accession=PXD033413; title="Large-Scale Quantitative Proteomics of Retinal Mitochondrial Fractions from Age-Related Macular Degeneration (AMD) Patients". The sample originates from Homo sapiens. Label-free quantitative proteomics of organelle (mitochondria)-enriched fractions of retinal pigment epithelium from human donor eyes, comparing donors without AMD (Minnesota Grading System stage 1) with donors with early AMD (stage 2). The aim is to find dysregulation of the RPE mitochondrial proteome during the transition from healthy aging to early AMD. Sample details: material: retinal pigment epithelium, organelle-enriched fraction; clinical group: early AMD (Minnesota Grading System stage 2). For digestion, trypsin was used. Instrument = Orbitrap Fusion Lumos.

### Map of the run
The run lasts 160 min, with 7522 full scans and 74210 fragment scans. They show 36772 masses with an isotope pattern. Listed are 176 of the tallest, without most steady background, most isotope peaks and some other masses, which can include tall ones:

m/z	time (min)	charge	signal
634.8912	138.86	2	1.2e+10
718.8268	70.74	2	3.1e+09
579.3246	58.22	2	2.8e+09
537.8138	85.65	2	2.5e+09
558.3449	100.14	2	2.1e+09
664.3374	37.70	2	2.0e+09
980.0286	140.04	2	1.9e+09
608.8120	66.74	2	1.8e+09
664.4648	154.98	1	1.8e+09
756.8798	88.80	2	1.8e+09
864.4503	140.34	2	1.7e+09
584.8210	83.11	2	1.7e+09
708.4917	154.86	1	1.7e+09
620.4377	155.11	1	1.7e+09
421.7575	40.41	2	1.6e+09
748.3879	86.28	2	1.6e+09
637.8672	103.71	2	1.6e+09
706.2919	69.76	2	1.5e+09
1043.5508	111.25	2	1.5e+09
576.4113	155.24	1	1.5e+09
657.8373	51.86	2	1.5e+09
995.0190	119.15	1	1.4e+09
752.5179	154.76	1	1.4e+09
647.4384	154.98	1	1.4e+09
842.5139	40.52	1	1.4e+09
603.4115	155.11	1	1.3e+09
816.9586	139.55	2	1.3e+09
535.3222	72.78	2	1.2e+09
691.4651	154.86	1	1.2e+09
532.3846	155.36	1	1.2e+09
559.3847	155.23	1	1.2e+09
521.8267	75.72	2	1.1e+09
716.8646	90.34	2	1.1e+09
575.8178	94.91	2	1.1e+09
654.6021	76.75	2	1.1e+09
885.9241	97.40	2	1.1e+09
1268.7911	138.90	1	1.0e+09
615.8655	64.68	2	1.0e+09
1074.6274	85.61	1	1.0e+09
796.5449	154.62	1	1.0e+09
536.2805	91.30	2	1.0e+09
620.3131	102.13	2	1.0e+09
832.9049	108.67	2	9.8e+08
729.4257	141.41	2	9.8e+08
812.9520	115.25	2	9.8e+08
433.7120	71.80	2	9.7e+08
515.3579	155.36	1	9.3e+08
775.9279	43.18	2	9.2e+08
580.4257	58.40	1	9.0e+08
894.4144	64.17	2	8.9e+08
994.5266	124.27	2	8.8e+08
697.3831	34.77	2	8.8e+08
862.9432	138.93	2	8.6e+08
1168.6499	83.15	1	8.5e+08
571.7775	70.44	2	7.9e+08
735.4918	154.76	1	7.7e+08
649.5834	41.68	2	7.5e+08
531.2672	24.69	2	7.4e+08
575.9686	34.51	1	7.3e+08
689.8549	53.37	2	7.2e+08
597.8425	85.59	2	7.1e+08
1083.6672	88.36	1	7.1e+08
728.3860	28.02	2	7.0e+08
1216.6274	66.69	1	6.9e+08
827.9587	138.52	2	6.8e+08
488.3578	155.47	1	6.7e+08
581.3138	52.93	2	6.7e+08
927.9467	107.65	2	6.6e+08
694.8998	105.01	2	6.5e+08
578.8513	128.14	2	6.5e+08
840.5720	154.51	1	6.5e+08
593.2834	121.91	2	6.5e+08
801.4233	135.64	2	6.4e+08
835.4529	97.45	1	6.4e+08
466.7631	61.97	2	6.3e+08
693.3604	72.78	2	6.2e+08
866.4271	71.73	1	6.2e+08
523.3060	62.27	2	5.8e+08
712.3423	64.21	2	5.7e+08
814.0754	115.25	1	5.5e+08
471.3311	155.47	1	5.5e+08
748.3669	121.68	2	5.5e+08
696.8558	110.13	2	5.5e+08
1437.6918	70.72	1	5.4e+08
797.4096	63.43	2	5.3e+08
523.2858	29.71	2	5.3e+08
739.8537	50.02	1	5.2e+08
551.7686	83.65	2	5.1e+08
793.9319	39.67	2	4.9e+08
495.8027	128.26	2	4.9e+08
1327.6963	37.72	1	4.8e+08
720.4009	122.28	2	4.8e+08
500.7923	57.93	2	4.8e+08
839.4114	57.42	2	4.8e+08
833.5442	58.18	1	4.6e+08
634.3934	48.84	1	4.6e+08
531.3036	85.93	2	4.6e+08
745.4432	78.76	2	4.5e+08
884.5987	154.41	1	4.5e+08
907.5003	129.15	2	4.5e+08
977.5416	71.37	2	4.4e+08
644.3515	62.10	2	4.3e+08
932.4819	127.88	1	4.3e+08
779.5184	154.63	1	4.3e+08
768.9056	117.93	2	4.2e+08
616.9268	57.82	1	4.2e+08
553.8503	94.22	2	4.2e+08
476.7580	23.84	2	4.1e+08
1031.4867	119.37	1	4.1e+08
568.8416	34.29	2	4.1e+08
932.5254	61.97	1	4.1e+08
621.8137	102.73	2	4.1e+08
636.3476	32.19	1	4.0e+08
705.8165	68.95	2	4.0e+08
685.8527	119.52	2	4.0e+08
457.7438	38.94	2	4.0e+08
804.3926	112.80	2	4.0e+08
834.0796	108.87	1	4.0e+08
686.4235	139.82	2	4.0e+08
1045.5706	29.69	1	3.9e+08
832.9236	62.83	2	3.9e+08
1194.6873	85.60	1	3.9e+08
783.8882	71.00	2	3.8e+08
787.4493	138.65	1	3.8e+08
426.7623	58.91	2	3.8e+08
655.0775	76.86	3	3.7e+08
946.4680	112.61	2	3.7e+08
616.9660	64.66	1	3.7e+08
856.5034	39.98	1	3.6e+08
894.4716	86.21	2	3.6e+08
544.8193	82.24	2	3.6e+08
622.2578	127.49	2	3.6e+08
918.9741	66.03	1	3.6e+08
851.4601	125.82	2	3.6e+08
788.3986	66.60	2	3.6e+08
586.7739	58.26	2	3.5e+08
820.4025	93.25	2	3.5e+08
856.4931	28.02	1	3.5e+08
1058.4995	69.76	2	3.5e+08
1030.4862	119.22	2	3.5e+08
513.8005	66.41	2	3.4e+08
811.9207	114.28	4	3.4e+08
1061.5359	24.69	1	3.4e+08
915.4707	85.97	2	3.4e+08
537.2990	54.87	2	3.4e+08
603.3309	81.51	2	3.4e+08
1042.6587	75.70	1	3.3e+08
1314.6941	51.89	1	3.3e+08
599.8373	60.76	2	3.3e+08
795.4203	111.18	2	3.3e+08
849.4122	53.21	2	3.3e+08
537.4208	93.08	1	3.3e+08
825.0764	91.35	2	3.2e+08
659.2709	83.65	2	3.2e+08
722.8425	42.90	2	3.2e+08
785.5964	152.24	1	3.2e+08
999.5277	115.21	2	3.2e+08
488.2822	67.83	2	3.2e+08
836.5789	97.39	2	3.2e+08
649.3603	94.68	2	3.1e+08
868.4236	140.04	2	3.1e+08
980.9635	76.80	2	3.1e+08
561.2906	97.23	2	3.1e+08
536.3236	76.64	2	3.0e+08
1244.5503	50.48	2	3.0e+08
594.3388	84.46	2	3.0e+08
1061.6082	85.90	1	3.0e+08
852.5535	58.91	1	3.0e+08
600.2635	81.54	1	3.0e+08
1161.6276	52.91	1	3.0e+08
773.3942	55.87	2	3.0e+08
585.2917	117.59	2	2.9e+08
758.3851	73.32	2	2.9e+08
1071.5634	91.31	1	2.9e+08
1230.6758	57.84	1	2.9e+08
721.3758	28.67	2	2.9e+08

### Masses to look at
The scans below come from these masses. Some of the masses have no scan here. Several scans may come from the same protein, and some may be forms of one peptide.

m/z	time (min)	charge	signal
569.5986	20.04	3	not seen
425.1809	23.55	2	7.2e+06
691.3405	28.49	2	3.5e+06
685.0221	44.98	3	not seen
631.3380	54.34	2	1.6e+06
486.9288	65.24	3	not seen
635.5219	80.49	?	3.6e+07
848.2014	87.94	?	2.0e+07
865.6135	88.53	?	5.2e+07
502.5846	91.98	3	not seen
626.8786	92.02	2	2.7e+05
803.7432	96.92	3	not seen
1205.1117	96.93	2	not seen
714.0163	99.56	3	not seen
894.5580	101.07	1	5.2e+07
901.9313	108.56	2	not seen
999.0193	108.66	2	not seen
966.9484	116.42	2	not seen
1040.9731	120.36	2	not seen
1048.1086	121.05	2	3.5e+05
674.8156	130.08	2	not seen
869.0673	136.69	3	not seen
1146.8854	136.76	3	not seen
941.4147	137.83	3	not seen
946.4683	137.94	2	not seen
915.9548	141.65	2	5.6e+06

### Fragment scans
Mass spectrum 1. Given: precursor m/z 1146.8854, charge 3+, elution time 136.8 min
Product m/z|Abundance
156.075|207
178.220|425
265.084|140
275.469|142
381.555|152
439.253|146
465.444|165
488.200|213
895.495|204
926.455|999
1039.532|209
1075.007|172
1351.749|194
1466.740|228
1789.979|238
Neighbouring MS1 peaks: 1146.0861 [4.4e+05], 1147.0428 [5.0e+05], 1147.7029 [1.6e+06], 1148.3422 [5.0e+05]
Candidate: MEDGSLDITQSIEDDPLLDAQLLPHHSLQAH
How sure: 60%
Protein: Transmembrane protein 192 (TMEM192, Q8IY95), if the peptide is right
Fragment annotation:
mz,ion
156.075,y1
439.253,int DPLL
895.495,y16++
926.455,y8
1039.532,y9
1351.749,y12
1466.740,y13
1789.979,y16

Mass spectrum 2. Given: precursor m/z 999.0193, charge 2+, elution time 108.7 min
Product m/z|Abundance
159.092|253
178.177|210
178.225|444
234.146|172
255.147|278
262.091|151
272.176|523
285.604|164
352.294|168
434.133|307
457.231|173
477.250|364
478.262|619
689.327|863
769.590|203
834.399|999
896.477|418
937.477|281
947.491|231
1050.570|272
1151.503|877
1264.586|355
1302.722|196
Candidate: GSVHSLDAGLLLPSGDPFSK
How sure: 90%
Protein: Rab GTPase-binding effector protein 1 (RABEP1, Q15276)
Fragment annotation:
mz,ion
234.146,y2
478.262,y4
834.399,y8
937.477,b10
947.491,y9
1050.570,b11

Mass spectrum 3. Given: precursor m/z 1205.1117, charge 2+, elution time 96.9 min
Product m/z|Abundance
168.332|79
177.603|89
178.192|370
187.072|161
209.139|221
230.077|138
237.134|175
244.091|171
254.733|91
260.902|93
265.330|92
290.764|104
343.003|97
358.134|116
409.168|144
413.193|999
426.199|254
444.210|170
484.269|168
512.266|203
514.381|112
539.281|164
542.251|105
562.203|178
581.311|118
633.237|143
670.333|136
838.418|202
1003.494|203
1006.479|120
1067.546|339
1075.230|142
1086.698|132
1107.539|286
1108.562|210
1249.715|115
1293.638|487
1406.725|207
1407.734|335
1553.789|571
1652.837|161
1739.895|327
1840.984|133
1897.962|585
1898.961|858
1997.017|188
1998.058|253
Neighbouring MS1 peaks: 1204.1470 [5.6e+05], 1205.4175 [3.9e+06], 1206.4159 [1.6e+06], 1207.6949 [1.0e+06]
Candidate: FQHVGTSVFLSVTGEQYGSPIR
How sure: 90%
Protein: Stromal cell-derived factor 2-like protein 1 (SDF2L1, Q9HCN8)
Fragment annotation:
mz,ion
187.072,int GE
209.139,int HV-CO
237.134,int HV
413.193,b3
484.269,a4
512.266,b4
670.333,b6
838.418,b8-H2O
1003.494,b9
1006.479,y9
1067.546,y20++
1107.539,y10
1293.638,y12
1406.725,y13
1407.734,y13 13C
1553.789,y14
1652.837,y15
1739.895,y16
1897.962,y18
1898.961,y18 13C
1997.017,y19

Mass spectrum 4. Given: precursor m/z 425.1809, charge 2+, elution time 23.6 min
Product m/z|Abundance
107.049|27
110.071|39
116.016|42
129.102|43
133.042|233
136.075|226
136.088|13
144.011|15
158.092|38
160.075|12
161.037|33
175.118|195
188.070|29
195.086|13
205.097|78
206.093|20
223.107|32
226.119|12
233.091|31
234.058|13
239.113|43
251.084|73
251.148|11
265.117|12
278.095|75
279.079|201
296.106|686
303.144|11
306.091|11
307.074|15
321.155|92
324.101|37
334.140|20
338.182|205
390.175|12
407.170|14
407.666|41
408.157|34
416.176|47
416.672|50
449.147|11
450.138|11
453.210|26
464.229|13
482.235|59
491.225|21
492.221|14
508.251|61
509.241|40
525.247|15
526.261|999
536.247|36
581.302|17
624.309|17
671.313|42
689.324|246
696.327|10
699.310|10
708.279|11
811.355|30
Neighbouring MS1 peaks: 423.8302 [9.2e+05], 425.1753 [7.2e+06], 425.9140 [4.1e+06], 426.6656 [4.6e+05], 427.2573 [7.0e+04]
Candidate: no reliable match

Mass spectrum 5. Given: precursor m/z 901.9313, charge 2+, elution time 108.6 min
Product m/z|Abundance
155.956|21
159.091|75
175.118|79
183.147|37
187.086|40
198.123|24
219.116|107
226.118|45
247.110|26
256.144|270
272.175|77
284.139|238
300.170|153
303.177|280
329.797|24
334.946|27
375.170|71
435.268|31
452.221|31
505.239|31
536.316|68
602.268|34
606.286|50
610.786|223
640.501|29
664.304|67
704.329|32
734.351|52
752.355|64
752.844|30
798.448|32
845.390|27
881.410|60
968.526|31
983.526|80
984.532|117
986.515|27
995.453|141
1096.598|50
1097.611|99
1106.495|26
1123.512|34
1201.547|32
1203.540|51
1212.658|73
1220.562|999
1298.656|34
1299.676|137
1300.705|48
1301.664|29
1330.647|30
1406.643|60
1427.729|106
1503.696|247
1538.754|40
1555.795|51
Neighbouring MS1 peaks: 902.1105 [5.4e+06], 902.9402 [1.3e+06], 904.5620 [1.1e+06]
Candidate: LWPWPQNFQTSDQR
How sure: 99%
Protein: Beta-hexosaminidase subunit alpha (HEXA, P06865)
Fragment annotation:
mz,ion
159.091,immonium W
175.118,y1
198.123,int PQ-CO
226.118,int PQ
256.144,int WP-CO
272.175,a2
284.139,int WP
300.170,b2
303.177,y2
505.239,y4
602.268,y10-NH3++
606.286,y5
610.786,y10++
752.355,y12++
845.390,y13++
881.410,y7
995.453,y8
1123.512,y9
1203.540,y10-NH3
1220.562,y10
1406.643,y11
1503.696,y12

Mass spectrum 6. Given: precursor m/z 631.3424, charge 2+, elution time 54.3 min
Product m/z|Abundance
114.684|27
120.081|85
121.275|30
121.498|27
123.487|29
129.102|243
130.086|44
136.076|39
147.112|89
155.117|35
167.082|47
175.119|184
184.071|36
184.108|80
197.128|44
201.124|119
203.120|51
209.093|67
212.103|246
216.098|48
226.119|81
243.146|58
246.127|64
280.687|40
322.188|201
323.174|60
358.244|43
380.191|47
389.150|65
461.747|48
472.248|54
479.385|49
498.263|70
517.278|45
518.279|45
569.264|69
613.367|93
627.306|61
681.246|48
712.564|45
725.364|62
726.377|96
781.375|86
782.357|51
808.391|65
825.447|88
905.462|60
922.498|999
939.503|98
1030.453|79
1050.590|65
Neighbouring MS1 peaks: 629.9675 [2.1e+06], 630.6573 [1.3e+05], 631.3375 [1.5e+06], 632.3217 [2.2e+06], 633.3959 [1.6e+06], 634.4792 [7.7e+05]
Candidate: PNKPVVEWHR
How sure: 99%
Protein: ADP-dependent glucokinase (ADPGK, Q9BRR6)
Fragment annotation:
mz,ion
175.119,y1
184.108,a2
212.103,b2
243.146,int NK
322.188,b3-H2O
323.174,b3-NH3
461.747,y7++
498.263,y3
517.278,y8-NH3++
627.306,y4
726.377,y5
825.447,y6
905.462,y7-NH3
922.498,y7
1050.590,y8

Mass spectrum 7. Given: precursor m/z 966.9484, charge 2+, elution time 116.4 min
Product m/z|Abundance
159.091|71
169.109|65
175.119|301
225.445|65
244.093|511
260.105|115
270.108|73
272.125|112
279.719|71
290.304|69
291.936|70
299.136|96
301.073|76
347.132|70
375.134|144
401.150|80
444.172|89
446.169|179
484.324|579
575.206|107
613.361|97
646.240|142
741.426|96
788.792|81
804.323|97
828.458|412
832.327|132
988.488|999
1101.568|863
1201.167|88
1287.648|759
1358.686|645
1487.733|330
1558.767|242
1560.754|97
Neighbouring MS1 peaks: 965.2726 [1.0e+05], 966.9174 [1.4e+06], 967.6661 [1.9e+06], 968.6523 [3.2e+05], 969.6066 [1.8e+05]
Candidate: DAGMAEAWLC(+57.02)SQEPLVR
How sure: 99%
Protein: Spectrin beta chain, non-erythrocytic 2 (SPTBN2, O15020)
Fragment annotation:
mz,ion
159.091,immonium W
175.119,y1
244.093,b3
260.105,int AGM
272.125,int AEA
375.134,b4
446.169,b5
484.324,y4
575.206,b6
613.361,y5
741.426,y6
828.458,y7
832.327,b8
988.488,y8
1101.568,y9
1287.648,y10
1358.686,y11
1487.733,y12
1558.767,y13

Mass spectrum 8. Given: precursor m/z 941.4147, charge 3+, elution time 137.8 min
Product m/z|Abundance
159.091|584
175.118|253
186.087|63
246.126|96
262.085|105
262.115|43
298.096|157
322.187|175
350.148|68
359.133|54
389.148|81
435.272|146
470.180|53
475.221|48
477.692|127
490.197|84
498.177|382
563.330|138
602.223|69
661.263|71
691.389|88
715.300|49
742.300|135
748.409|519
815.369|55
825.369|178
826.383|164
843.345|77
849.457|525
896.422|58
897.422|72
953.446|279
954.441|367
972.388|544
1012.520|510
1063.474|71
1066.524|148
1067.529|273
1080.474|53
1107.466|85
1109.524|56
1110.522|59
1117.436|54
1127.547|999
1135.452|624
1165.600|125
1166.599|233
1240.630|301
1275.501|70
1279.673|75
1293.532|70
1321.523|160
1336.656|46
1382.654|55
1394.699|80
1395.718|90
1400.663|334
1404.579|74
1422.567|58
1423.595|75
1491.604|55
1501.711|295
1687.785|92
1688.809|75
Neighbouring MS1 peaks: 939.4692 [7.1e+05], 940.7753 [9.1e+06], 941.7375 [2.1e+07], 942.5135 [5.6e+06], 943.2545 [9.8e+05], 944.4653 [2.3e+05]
Candidate: HC(+57.02)AEPFTEYWTC(+57.02)IDYTGQQLFR
How sure: 99%
Protein: NADH dehydrogenase [ubiquinone] 1 alpha subcomplex subunit 8 (NDUFA8, P51970)
Fragment annotation:
mz,ion
159.091,immonium W
175.118,y1
186.087,int GQ
262.085,int TC(+57.02)
298.096,b2
322.187,y2
350.148,int YW
389.148,int C(+57.02)ID
435.272,y3
470.180,a4
475.221,int EPFT
477.692,b8-H2O++
490.197,int TC(+57.02)ID
498.177,b4
563.330,y4
661.263,b10++
691.389,y5
742.300,b6
748.409,y6
843.345,b7
849.457,y7
972.388,b8
1012.520,y8
1110.522,y9-NH3
1117.436,b9-H2O
1127.547,y9
1135.452,b9
1240.630,y10
1293.532,a10
1321.523,b10
1382.654,y11-H2O
1400.663,y11
1404.579,b11-H2O
1422.567,b11
1501.711,y12
1687.785,y13
Probably mixed in: DGWQDIVIGAPQYFDR, charge 2, m/z 940.45; its peaks: b3 359.133, b5 602.223, b6 715.300, y7 896.422, y8 953.446, y9 1066.524, y10 1165.600

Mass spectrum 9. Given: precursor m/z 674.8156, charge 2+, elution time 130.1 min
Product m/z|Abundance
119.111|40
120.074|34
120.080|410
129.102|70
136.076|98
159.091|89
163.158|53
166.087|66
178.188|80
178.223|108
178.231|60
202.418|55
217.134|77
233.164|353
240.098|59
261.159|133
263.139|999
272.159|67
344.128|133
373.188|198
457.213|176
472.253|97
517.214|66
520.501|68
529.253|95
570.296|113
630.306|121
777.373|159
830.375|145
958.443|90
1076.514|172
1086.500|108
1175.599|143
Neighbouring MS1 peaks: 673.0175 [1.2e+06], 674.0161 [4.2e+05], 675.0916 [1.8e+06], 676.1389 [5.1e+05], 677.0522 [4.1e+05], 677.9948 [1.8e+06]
Candidate: IPMDIMEQQPF
How sure: 99%
Protein: Electrogenic sodium bicarbonate cotransporter 1 (SLC4A4, Q9Y6R1)
Fragment annotation:
mz,ion
120.080,immonium F
166.087,y1
263.139,y2
344.128,int PMD
373.188,y3-H2O
457.213,b4
570.296,b5
830.375,b7
958.443,b8
1086.500,b9

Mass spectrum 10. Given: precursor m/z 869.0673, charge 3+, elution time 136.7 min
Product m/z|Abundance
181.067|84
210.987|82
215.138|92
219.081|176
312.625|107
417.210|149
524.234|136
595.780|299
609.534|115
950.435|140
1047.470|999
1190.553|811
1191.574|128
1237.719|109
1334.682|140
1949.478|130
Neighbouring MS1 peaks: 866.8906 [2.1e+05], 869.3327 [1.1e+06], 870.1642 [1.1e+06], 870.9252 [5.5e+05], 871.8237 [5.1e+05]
Candidate: ALIGEMGMTFSSAYVPSALC(+57.02)C(+57.02)PSR
How sure: 60%
Protein: N-acetylglucosamine-6-sulfatase (GNS, P15586), if the peptide is right
Fragment annotation:
mz,ion
524.234,y9++
950.435,y8
1047.470,y9

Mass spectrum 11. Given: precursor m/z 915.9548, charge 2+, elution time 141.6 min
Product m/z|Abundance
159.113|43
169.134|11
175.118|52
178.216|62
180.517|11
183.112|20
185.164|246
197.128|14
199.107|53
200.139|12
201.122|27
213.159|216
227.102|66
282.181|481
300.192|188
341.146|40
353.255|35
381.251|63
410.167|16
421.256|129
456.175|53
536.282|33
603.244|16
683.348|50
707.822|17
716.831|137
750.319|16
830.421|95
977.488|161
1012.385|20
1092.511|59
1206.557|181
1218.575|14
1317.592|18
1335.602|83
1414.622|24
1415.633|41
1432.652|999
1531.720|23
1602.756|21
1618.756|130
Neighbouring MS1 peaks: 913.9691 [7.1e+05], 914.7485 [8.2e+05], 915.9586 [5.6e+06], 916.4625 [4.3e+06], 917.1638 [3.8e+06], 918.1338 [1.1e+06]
Candidate: VLSVPENDFFFDFVR
How sure: 99%
Protein: Unconventional myosin-VIIa (MYO7A, Q13402)
Fragment annotation:
mz,ion
169.134,int VP-CO
175.118,y1
183.112,int LS-H2O
185.164,a2
197.128,int VP
199.107,int PE-CO
201.122,int LS
213.159,b2
227.102,int PE
282.181,b3-H2O
300.192,b3
341.146,int PEN
381.251,b4-H2O
421.256,y3
456.175,int PEND
536.282,y4
603.244,int PENDF
683.348,y5
707.822,y11-H2O++
716.831,y11++
830.421,y6
977.488,y7
1092.511,y8
1206.557,y9
1317.592,y10-H2O
1335.602,y10
1415.633,y11-NH3
1432.652,y11
1531.720,y12
1618.756,y13

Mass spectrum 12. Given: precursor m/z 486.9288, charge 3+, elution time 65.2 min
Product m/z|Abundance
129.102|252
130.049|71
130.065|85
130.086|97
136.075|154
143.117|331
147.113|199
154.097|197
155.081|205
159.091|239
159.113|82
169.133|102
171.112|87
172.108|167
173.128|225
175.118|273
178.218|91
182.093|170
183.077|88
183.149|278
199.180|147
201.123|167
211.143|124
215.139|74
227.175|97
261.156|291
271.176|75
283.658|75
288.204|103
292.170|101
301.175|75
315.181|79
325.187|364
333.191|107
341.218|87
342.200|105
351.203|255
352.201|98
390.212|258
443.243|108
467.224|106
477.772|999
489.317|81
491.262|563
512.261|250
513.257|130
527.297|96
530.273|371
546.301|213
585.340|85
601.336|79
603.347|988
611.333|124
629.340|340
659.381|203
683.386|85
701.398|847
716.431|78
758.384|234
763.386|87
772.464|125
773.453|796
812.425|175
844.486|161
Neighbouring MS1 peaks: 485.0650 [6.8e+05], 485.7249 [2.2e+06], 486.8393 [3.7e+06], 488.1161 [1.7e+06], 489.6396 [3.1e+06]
Candidate: KWQSVEPLTGWK
How sure: 99%
Protein: Thioredoxin-related transmembrane protein 4 (TMX4, Q9H1E5)
Fragment annotation:
mz,ion
129.102,y1-H2O
130.086,y1-NH3
147.113,y1
159.091,immonium W
315.181,b2
333.191,y2
342.200,y6-H2O++
351.203,y6++
390.212,y3
443.243,b3
491.262,y4
512.261,b4-H2O
530.273,b4
611.333,b5-H2O
629.340,b5
683.386,y6-H2O
701.398,y6
758.384,b6
812.425,y7-H2O

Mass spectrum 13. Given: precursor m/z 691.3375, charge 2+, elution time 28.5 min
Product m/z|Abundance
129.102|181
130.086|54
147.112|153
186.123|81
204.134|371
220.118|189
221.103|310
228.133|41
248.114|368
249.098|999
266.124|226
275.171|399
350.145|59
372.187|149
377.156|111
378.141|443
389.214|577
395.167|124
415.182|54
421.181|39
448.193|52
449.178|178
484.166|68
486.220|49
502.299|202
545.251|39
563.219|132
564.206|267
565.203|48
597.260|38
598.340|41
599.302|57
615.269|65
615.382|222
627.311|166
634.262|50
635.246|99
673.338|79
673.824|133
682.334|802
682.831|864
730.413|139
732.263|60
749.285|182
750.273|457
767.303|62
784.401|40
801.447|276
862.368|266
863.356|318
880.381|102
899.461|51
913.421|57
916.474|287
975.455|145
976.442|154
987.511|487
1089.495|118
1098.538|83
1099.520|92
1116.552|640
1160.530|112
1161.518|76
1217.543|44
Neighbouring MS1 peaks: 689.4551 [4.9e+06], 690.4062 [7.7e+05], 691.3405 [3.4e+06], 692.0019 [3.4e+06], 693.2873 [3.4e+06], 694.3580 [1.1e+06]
Candidate: QHEADADLINAGK
How sure: 99%
Protein: Succinyl-CoA:3-ketoacid coenzyme A transferase 1, mitochondrial (OXCT1, P55809)
Fragment annotation:
mz,ion
129.102,y1-H2O
130.086,y1-NH3
147.112,y1
186.123,y2-H2O
204.134,y2
228.133,int IN
248.114,b2-H2O
249.098,b2-NH3
266.124,b2
275.171,y3
372.187,y4-NH3
377.156,b3-H2O
378.141,b3-NH3
389.214,y4
395.167,b3
415.182,int DADL
448.193,b4-H2O
449.178,b4-NH3
502.299,y5
545.251,b10-H2O++
563.219,b5-H2O
564.206,b5-NH3
615.382,y6
627.311,y12++
634.262,b6-H2O
635.246,b6-NH3
682.334,precursor-H2O++
682.831,precursor-NH3++
730.413,y7
749.285,b7-H2O
750.273,b7-NH3
767.303,b7
801.447,y8
862.368,b8-H2O
863.356,b8-NH3
880.381,b8
916.474,y9
975.455,b9-H2O
976.442,b9-NH3
987.511,y10
1089.495,b10-H2O
1098.538,y11-H2O
1099.520,y11-NH3
1116.552,y11
1160.530,b11-H2O
1161.518,b11-NH3

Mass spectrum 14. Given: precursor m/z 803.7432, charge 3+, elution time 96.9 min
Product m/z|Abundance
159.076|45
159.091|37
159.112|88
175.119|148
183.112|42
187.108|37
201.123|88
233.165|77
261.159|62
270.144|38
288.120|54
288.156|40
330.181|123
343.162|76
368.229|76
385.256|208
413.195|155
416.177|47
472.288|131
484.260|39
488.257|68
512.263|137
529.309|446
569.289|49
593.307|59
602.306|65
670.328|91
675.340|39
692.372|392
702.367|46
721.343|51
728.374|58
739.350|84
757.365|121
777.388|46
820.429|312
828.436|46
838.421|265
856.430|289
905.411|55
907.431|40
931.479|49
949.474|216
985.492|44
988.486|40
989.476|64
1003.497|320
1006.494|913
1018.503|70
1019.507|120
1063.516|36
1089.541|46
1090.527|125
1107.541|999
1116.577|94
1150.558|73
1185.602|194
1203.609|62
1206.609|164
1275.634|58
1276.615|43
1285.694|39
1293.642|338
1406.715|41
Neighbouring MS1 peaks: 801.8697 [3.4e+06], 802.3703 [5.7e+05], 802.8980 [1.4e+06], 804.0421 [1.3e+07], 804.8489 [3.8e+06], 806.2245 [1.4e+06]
Same neutral mass as scan 3, in a different charge state and at about the same time. The peaks in common include scan 3's b3, b4, b6, b9, y9, y10, y12 and y13.
Candidate: FQHVGTSVFLSVTGEQYGSPIR
How sure: 99%
Protein: Stromal cell-derived factor 2-like protein 1 (SDF2L1, Q9HCN8)
Fragment annotation:
mz,ion
159.076,int GT
159.112,int SV-CO
175.119,y1
183.112,int LS-H2O
187.108,int SV
201.123,int LS
233.165,int FL-CO
261.159,int FL
270.144,int TSV-H2O
288.120,int TGE
288.156,int TSV
368.229,y3-NH3
385.256,y3
413.195,b3
416.177,int TGEQ
472.288,y4
512.263,b4
529.309,y5
569.289,b5
593.307,b11-H2O++
602.306,b11++
670.328,b6
675.340,y6-NH3
692.372,y6
702.367,b13++
739.350,b7-H2O
757.365,b7
820.429,y7
828.436,a8
838.421,b8-H2O
856.430,b8
949.474,y8
985.492,b9-H2O
988.486,y9-H2O
989.476,y9-NH3
1003.497,b9
1006.494,y9
1089.541,y10-H2O
1090.527,y10-NH3
1107.541,y10
1116.577,b10
1185.602,b11-H2O
1203.609,b11
1206.609,y11
1275.634,y12-H2O
1276.615,y12-NH3
1293.642,y12
1406.715,y13

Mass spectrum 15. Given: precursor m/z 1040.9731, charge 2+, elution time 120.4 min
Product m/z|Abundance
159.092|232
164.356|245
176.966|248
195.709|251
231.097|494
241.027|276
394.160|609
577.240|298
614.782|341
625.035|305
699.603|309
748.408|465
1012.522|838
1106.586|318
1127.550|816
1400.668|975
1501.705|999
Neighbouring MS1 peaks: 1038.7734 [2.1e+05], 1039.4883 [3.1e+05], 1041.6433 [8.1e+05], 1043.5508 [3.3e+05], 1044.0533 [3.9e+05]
Against scan 8, the neutral mass is about 741.29 Da lighter. Recurring here: scan 8's y6, y8, y9, y11 and y12. Moved by the same mass: scan 8's b8 to 231.097 (b2 here), b9 to 394.160 (b3 here).
Candidate: TEYWTC(+57.02)IDYTGQQLFR
How sure: 90%
Protein: NADH dehydrogenase [ubiquinone] 1 alpha subcomplex subunit 8 (NDUFA8, P51970)
Fragment annotation:
mz,ion
159.092,immonium W
231.097,b2
394.160,b3
748.408,y6
1012.522,y8
1127.550,y9
1400.668,y11
1501.705,y12

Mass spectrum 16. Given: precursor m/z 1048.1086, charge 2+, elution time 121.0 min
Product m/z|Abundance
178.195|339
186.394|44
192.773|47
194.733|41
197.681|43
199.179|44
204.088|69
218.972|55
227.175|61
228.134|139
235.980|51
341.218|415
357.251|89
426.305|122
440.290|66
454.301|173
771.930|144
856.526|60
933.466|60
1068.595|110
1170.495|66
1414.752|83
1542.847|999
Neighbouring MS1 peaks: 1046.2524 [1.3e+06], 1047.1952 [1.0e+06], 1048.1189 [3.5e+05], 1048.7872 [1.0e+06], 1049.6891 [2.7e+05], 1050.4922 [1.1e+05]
Candidate: LLNLVPTYIPDREITPLK
How sure: 90%
Protein: Unconventional myosin-VIIa (MYO7A, Q13402)
Fragment annotation:
mz,ion
199.179,a2
227.175,b2
228.134,int LN
341.218,b3
357.251,y3
426.305,a4
440.290,y4-H2O
454.301,b4
771.930,y13++
856.526,y7
1068.595,y9
1542.847,y13

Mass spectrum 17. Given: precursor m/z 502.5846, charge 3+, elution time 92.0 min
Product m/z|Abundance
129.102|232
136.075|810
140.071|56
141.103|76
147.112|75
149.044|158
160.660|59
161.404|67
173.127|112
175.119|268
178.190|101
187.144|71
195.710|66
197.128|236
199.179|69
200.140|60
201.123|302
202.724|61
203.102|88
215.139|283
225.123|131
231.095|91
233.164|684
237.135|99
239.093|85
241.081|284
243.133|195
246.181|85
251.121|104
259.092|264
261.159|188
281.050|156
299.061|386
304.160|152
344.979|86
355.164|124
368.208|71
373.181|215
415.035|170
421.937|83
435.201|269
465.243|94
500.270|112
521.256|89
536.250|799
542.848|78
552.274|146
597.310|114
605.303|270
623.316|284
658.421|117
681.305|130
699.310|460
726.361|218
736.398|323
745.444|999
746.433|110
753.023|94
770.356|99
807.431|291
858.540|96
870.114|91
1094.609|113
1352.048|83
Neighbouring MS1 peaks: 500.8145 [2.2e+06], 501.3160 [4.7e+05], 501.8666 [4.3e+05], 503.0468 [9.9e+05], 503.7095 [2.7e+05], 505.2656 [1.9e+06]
Candidate: DIVHSALAYTMER
How sure: 99%
Protein: Glutamate dehydrogenase 2, mitochondrial (GLUD2, P49448)
Fragment annotation:
mz,ion
136.075,immonium Y
175.119,y1
201.123,a2
304.160,y2
435.201,y3
465.243,b4
521.256,y9++
536.250,y4
552.274,b5
605.303,b6-H2O
623.316,b6
681.305,y5-H2O
699.310,y5
736.398,b7
770.356,y6
807.431,b8

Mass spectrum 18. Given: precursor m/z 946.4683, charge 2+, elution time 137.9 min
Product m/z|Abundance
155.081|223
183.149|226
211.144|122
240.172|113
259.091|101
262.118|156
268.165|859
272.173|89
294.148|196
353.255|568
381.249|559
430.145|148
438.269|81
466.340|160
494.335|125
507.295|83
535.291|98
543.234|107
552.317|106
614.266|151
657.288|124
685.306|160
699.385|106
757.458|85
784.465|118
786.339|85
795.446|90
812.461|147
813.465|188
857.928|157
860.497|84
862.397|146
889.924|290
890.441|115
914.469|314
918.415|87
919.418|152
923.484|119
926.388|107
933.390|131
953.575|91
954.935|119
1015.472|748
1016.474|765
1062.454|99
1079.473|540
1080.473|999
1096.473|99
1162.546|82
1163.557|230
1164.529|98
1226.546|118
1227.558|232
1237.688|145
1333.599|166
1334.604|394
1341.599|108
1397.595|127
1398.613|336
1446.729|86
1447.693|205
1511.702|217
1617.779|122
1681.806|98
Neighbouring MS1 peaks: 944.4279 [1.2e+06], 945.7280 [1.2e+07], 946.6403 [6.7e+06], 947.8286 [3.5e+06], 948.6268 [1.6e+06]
Candidate: no peptide assigned
Several fragments fit a peptide of similar m/z: LPGLLGNFPGPFEEEM(+15.99)K, charge 2, m/z 945.97; its peaks: b2 211.144, b3 268.165, y2 294.148, b4 381.249, b5 494.335, b8 812.461, y9 1079.473, y10 1226.546, y12 1397.595

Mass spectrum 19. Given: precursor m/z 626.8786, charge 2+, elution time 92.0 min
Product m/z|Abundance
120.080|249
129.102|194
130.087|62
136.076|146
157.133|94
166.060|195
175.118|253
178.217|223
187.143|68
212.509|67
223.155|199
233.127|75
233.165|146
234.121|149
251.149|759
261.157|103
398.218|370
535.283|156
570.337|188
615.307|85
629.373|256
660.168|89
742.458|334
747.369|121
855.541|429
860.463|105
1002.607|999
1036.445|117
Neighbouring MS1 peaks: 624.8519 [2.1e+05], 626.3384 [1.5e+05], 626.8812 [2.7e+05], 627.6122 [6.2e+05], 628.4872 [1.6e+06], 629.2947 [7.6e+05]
Candidate: LHFIIGNGILR
How sure: 99%
Protein: Unconventional myosin-VIIa (MYO7A, Q13402)
Fragment annotation:
mz,ion
120.080,immonium F
175.118,y1
223.155,a2
251.149,b2
398.218,b3
570.337,y10++
629.373,y6
742.458,y7
855.541,y8
1002.607,y9

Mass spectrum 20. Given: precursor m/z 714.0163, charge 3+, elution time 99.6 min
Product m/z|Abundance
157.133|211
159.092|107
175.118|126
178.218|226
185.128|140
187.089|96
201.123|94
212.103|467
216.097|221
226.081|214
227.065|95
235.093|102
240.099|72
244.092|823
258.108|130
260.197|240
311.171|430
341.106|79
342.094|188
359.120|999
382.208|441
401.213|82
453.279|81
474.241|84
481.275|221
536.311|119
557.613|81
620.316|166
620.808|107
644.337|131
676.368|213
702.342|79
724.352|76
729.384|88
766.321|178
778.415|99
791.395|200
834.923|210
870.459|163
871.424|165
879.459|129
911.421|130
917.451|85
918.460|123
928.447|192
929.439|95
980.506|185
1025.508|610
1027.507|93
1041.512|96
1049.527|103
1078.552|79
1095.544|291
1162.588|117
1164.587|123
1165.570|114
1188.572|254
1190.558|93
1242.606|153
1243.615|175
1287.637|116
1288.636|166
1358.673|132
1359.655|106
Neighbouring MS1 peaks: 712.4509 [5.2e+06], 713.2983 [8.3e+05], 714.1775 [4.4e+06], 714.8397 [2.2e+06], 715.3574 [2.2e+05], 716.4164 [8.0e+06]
Candidate: NEDIPNVAVYPHN(+0.98)GMIDLK
How sure: 99%
Protein: Sodium/potassium-transporting ATPase subunit beta-3 (ATP1B3, P54709)
Fragment annotation:
mz,ion
212.103,int PN
216.097,a2
226.081,b2-H2O
227.065,b2-NH3
244.092,b2
260.197,y2
311.171,int PNV
341.106,b3-H2O
342.094,b3-NH3
359.120,b3
382.208,int PNVA
481.275,int PNVAV
644.337,int PNVAVY
676.368,y6
791.395,y7
834.923,y15++
911.421,y8-NH3
928.447,y8
1025.508,y9
1188.572,y10
1287.637,y11
1288.636,y11 13C
1358.673,y12

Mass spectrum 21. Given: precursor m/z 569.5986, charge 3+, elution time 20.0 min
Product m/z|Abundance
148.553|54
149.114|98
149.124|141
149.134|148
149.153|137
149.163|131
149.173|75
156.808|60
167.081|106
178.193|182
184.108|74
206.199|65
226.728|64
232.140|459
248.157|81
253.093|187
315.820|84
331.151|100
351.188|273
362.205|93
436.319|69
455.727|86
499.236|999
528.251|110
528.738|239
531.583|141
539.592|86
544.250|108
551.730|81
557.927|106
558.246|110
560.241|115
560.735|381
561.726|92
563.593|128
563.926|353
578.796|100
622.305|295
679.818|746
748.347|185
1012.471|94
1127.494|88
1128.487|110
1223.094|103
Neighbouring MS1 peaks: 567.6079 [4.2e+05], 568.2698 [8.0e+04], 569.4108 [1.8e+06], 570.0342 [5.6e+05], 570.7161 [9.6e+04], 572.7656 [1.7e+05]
Candidate: NPHDSTGAPETRPDGR
How sure: 90%
Protein: Succinate dehydrogenase assembly factor 1, mitochondrial (SDHAF1, A6NFY7)
Fragment annotation:
mz,ion
184.108,a2
232.140,y2
331.151,b3-H2O
351.188,y6++
455.727,y8-NH3++
499.236,y14+++
531.583,y15+++
563.593,precursor-H2O+++
563.926,precursor-NH3+++
622.305,y12++
679.818,y13++
748.347,y14++

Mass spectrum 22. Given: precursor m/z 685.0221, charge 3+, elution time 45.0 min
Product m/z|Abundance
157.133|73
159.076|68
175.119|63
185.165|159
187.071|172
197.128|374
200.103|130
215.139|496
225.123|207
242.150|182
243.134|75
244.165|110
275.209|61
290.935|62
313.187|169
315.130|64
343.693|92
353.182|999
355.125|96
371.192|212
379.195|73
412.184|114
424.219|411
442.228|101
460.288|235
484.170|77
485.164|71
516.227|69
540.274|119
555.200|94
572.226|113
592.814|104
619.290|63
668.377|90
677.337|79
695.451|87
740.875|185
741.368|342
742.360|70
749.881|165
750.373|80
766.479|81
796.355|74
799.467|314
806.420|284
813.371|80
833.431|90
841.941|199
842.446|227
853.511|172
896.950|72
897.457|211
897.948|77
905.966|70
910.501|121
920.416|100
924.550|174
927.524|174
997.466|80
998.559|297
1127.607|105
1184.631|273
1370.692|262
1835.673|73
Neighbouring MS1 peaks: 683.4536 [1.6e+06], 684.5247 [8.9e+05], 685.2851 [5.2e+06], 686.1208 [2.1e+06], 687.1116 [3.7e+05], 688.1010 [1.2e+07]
Candidate: ELQALQGEGEAQLPEGQKK
How sure: 99%
Protein: Unconventional myosin-VIIa (MYO7A, Q13402)
Fragment annotation:
mz,ion
159.076,int GE-CO
187.071,int GE
200.103,int QA
215.139,a2
225.123,b2-H2O
242.150,int LQ
243.134,b2
275.209,y2
313.187,int LQA
315.130,int QGE
343.693,y6++
353.182,b3-H2O
371.192,b3
412.184,int PEGQ
424.219,b4-H2O
442.228,b4
460.288,y4
540.274,int PEGQK
592.814,y11++
668.377,y6-H2O
677.337,y13-NH3++
740.875,y14-H2O++
741.368,y14-NH3++
749.881,y14++
799.467,y7
806.420,y15++
833.431,y16-NH3++
841.941,y16++
842.446,y16++ 13C
897.457,y17-NH3++
905.966,y17++
910.501,y8-NH3
927.524,y8
998.559,y9
1127.607,y10
1184.631,y11
1370.692,y13

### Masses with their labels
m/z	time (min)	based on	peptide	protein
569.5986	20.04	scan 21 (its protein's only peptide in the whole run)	NPHDSTGAPETRPDGR	SDHAF1 (rests on one peptide)
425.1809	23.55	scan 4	unassigned	-
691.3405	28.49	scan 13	QHEADADLINAGK	OXCT1
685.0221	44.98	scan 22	ELQALQGEGEAQLPEGQKK	MYO7A
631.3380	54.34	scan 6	PNKPVVEWHR	ADPGK
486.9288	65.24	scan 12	KWQSVEPLTGWK	TMX4
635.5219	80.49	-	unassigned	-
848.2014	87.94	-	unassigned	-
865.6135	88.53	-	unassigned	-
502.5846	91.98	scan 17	DIVHSALAYTMER	GLUD2
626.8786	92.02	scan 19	LHFIIGNGILR	MYO7A
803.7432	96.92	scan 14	FQHVGTSVFLSVTGEQYGSPIR	SDF2L1
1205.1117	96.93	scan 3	FQHVGTSVFLSVTGEQYGSPIR	SDF2L1
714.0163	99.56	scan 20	NEDIPNVAVYPHN(+0.98)GMIDLK	ATP1B3
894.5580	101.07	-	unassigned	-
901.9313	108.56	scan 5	LWPWPQNFQTSDQR	HEXA
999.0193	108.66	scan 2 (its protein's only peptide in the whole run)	GSVHSLDAGLLLPSGDPFSK	RABEP1 (rests on one peptide)
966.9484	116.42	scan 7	DAGMAEAWLC(+57.02)SQEPLVR	SPTBN2
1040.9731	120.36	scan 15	TEYWTC(+57.02)IDYTGQQLFR	NDUFA8
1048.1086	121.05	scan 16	LLNLVPTYIPDREITPLK	MYO7A
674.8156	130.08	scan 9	IPMDIMEQQPF	SLC4A4
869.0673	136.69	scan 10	ALIGEMGMTFSSAYVPSALC(+57.02)C(+57.02)PSR (uncertain)	GNS, if the peptide is right
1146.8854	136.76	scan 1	MEDGSLDITQSIEDDPLLDAQLLPHHSLQAH (uncertain)	TMEM192, if the peptide is right
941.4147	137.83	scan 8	HC(+57.02)AEPFTEYWTC(+57.02)IDYTGQQLFR	NDUFA8
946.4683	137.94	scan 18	unassigned	-
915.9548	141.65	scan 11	VLSVPENDFFFDFVR	MYO7A

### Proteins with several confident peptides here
- Scans 8 and 15: 2 peptides of NADH dehydrogenase [ubiquinone] 1 alpha subcomplex subunit 8 (NDUFA8, P51970). These scans cover residues 77-98 of its 172 residues.
- Scans 11, 16, 19 and 22: 4 peptides of Unconventional myosin-VIIa (MYO7A, Q13402). These scans cover residues 1086-1104, 1154-1164, 1409-1426 and 1953-1967 of its 2215 residues.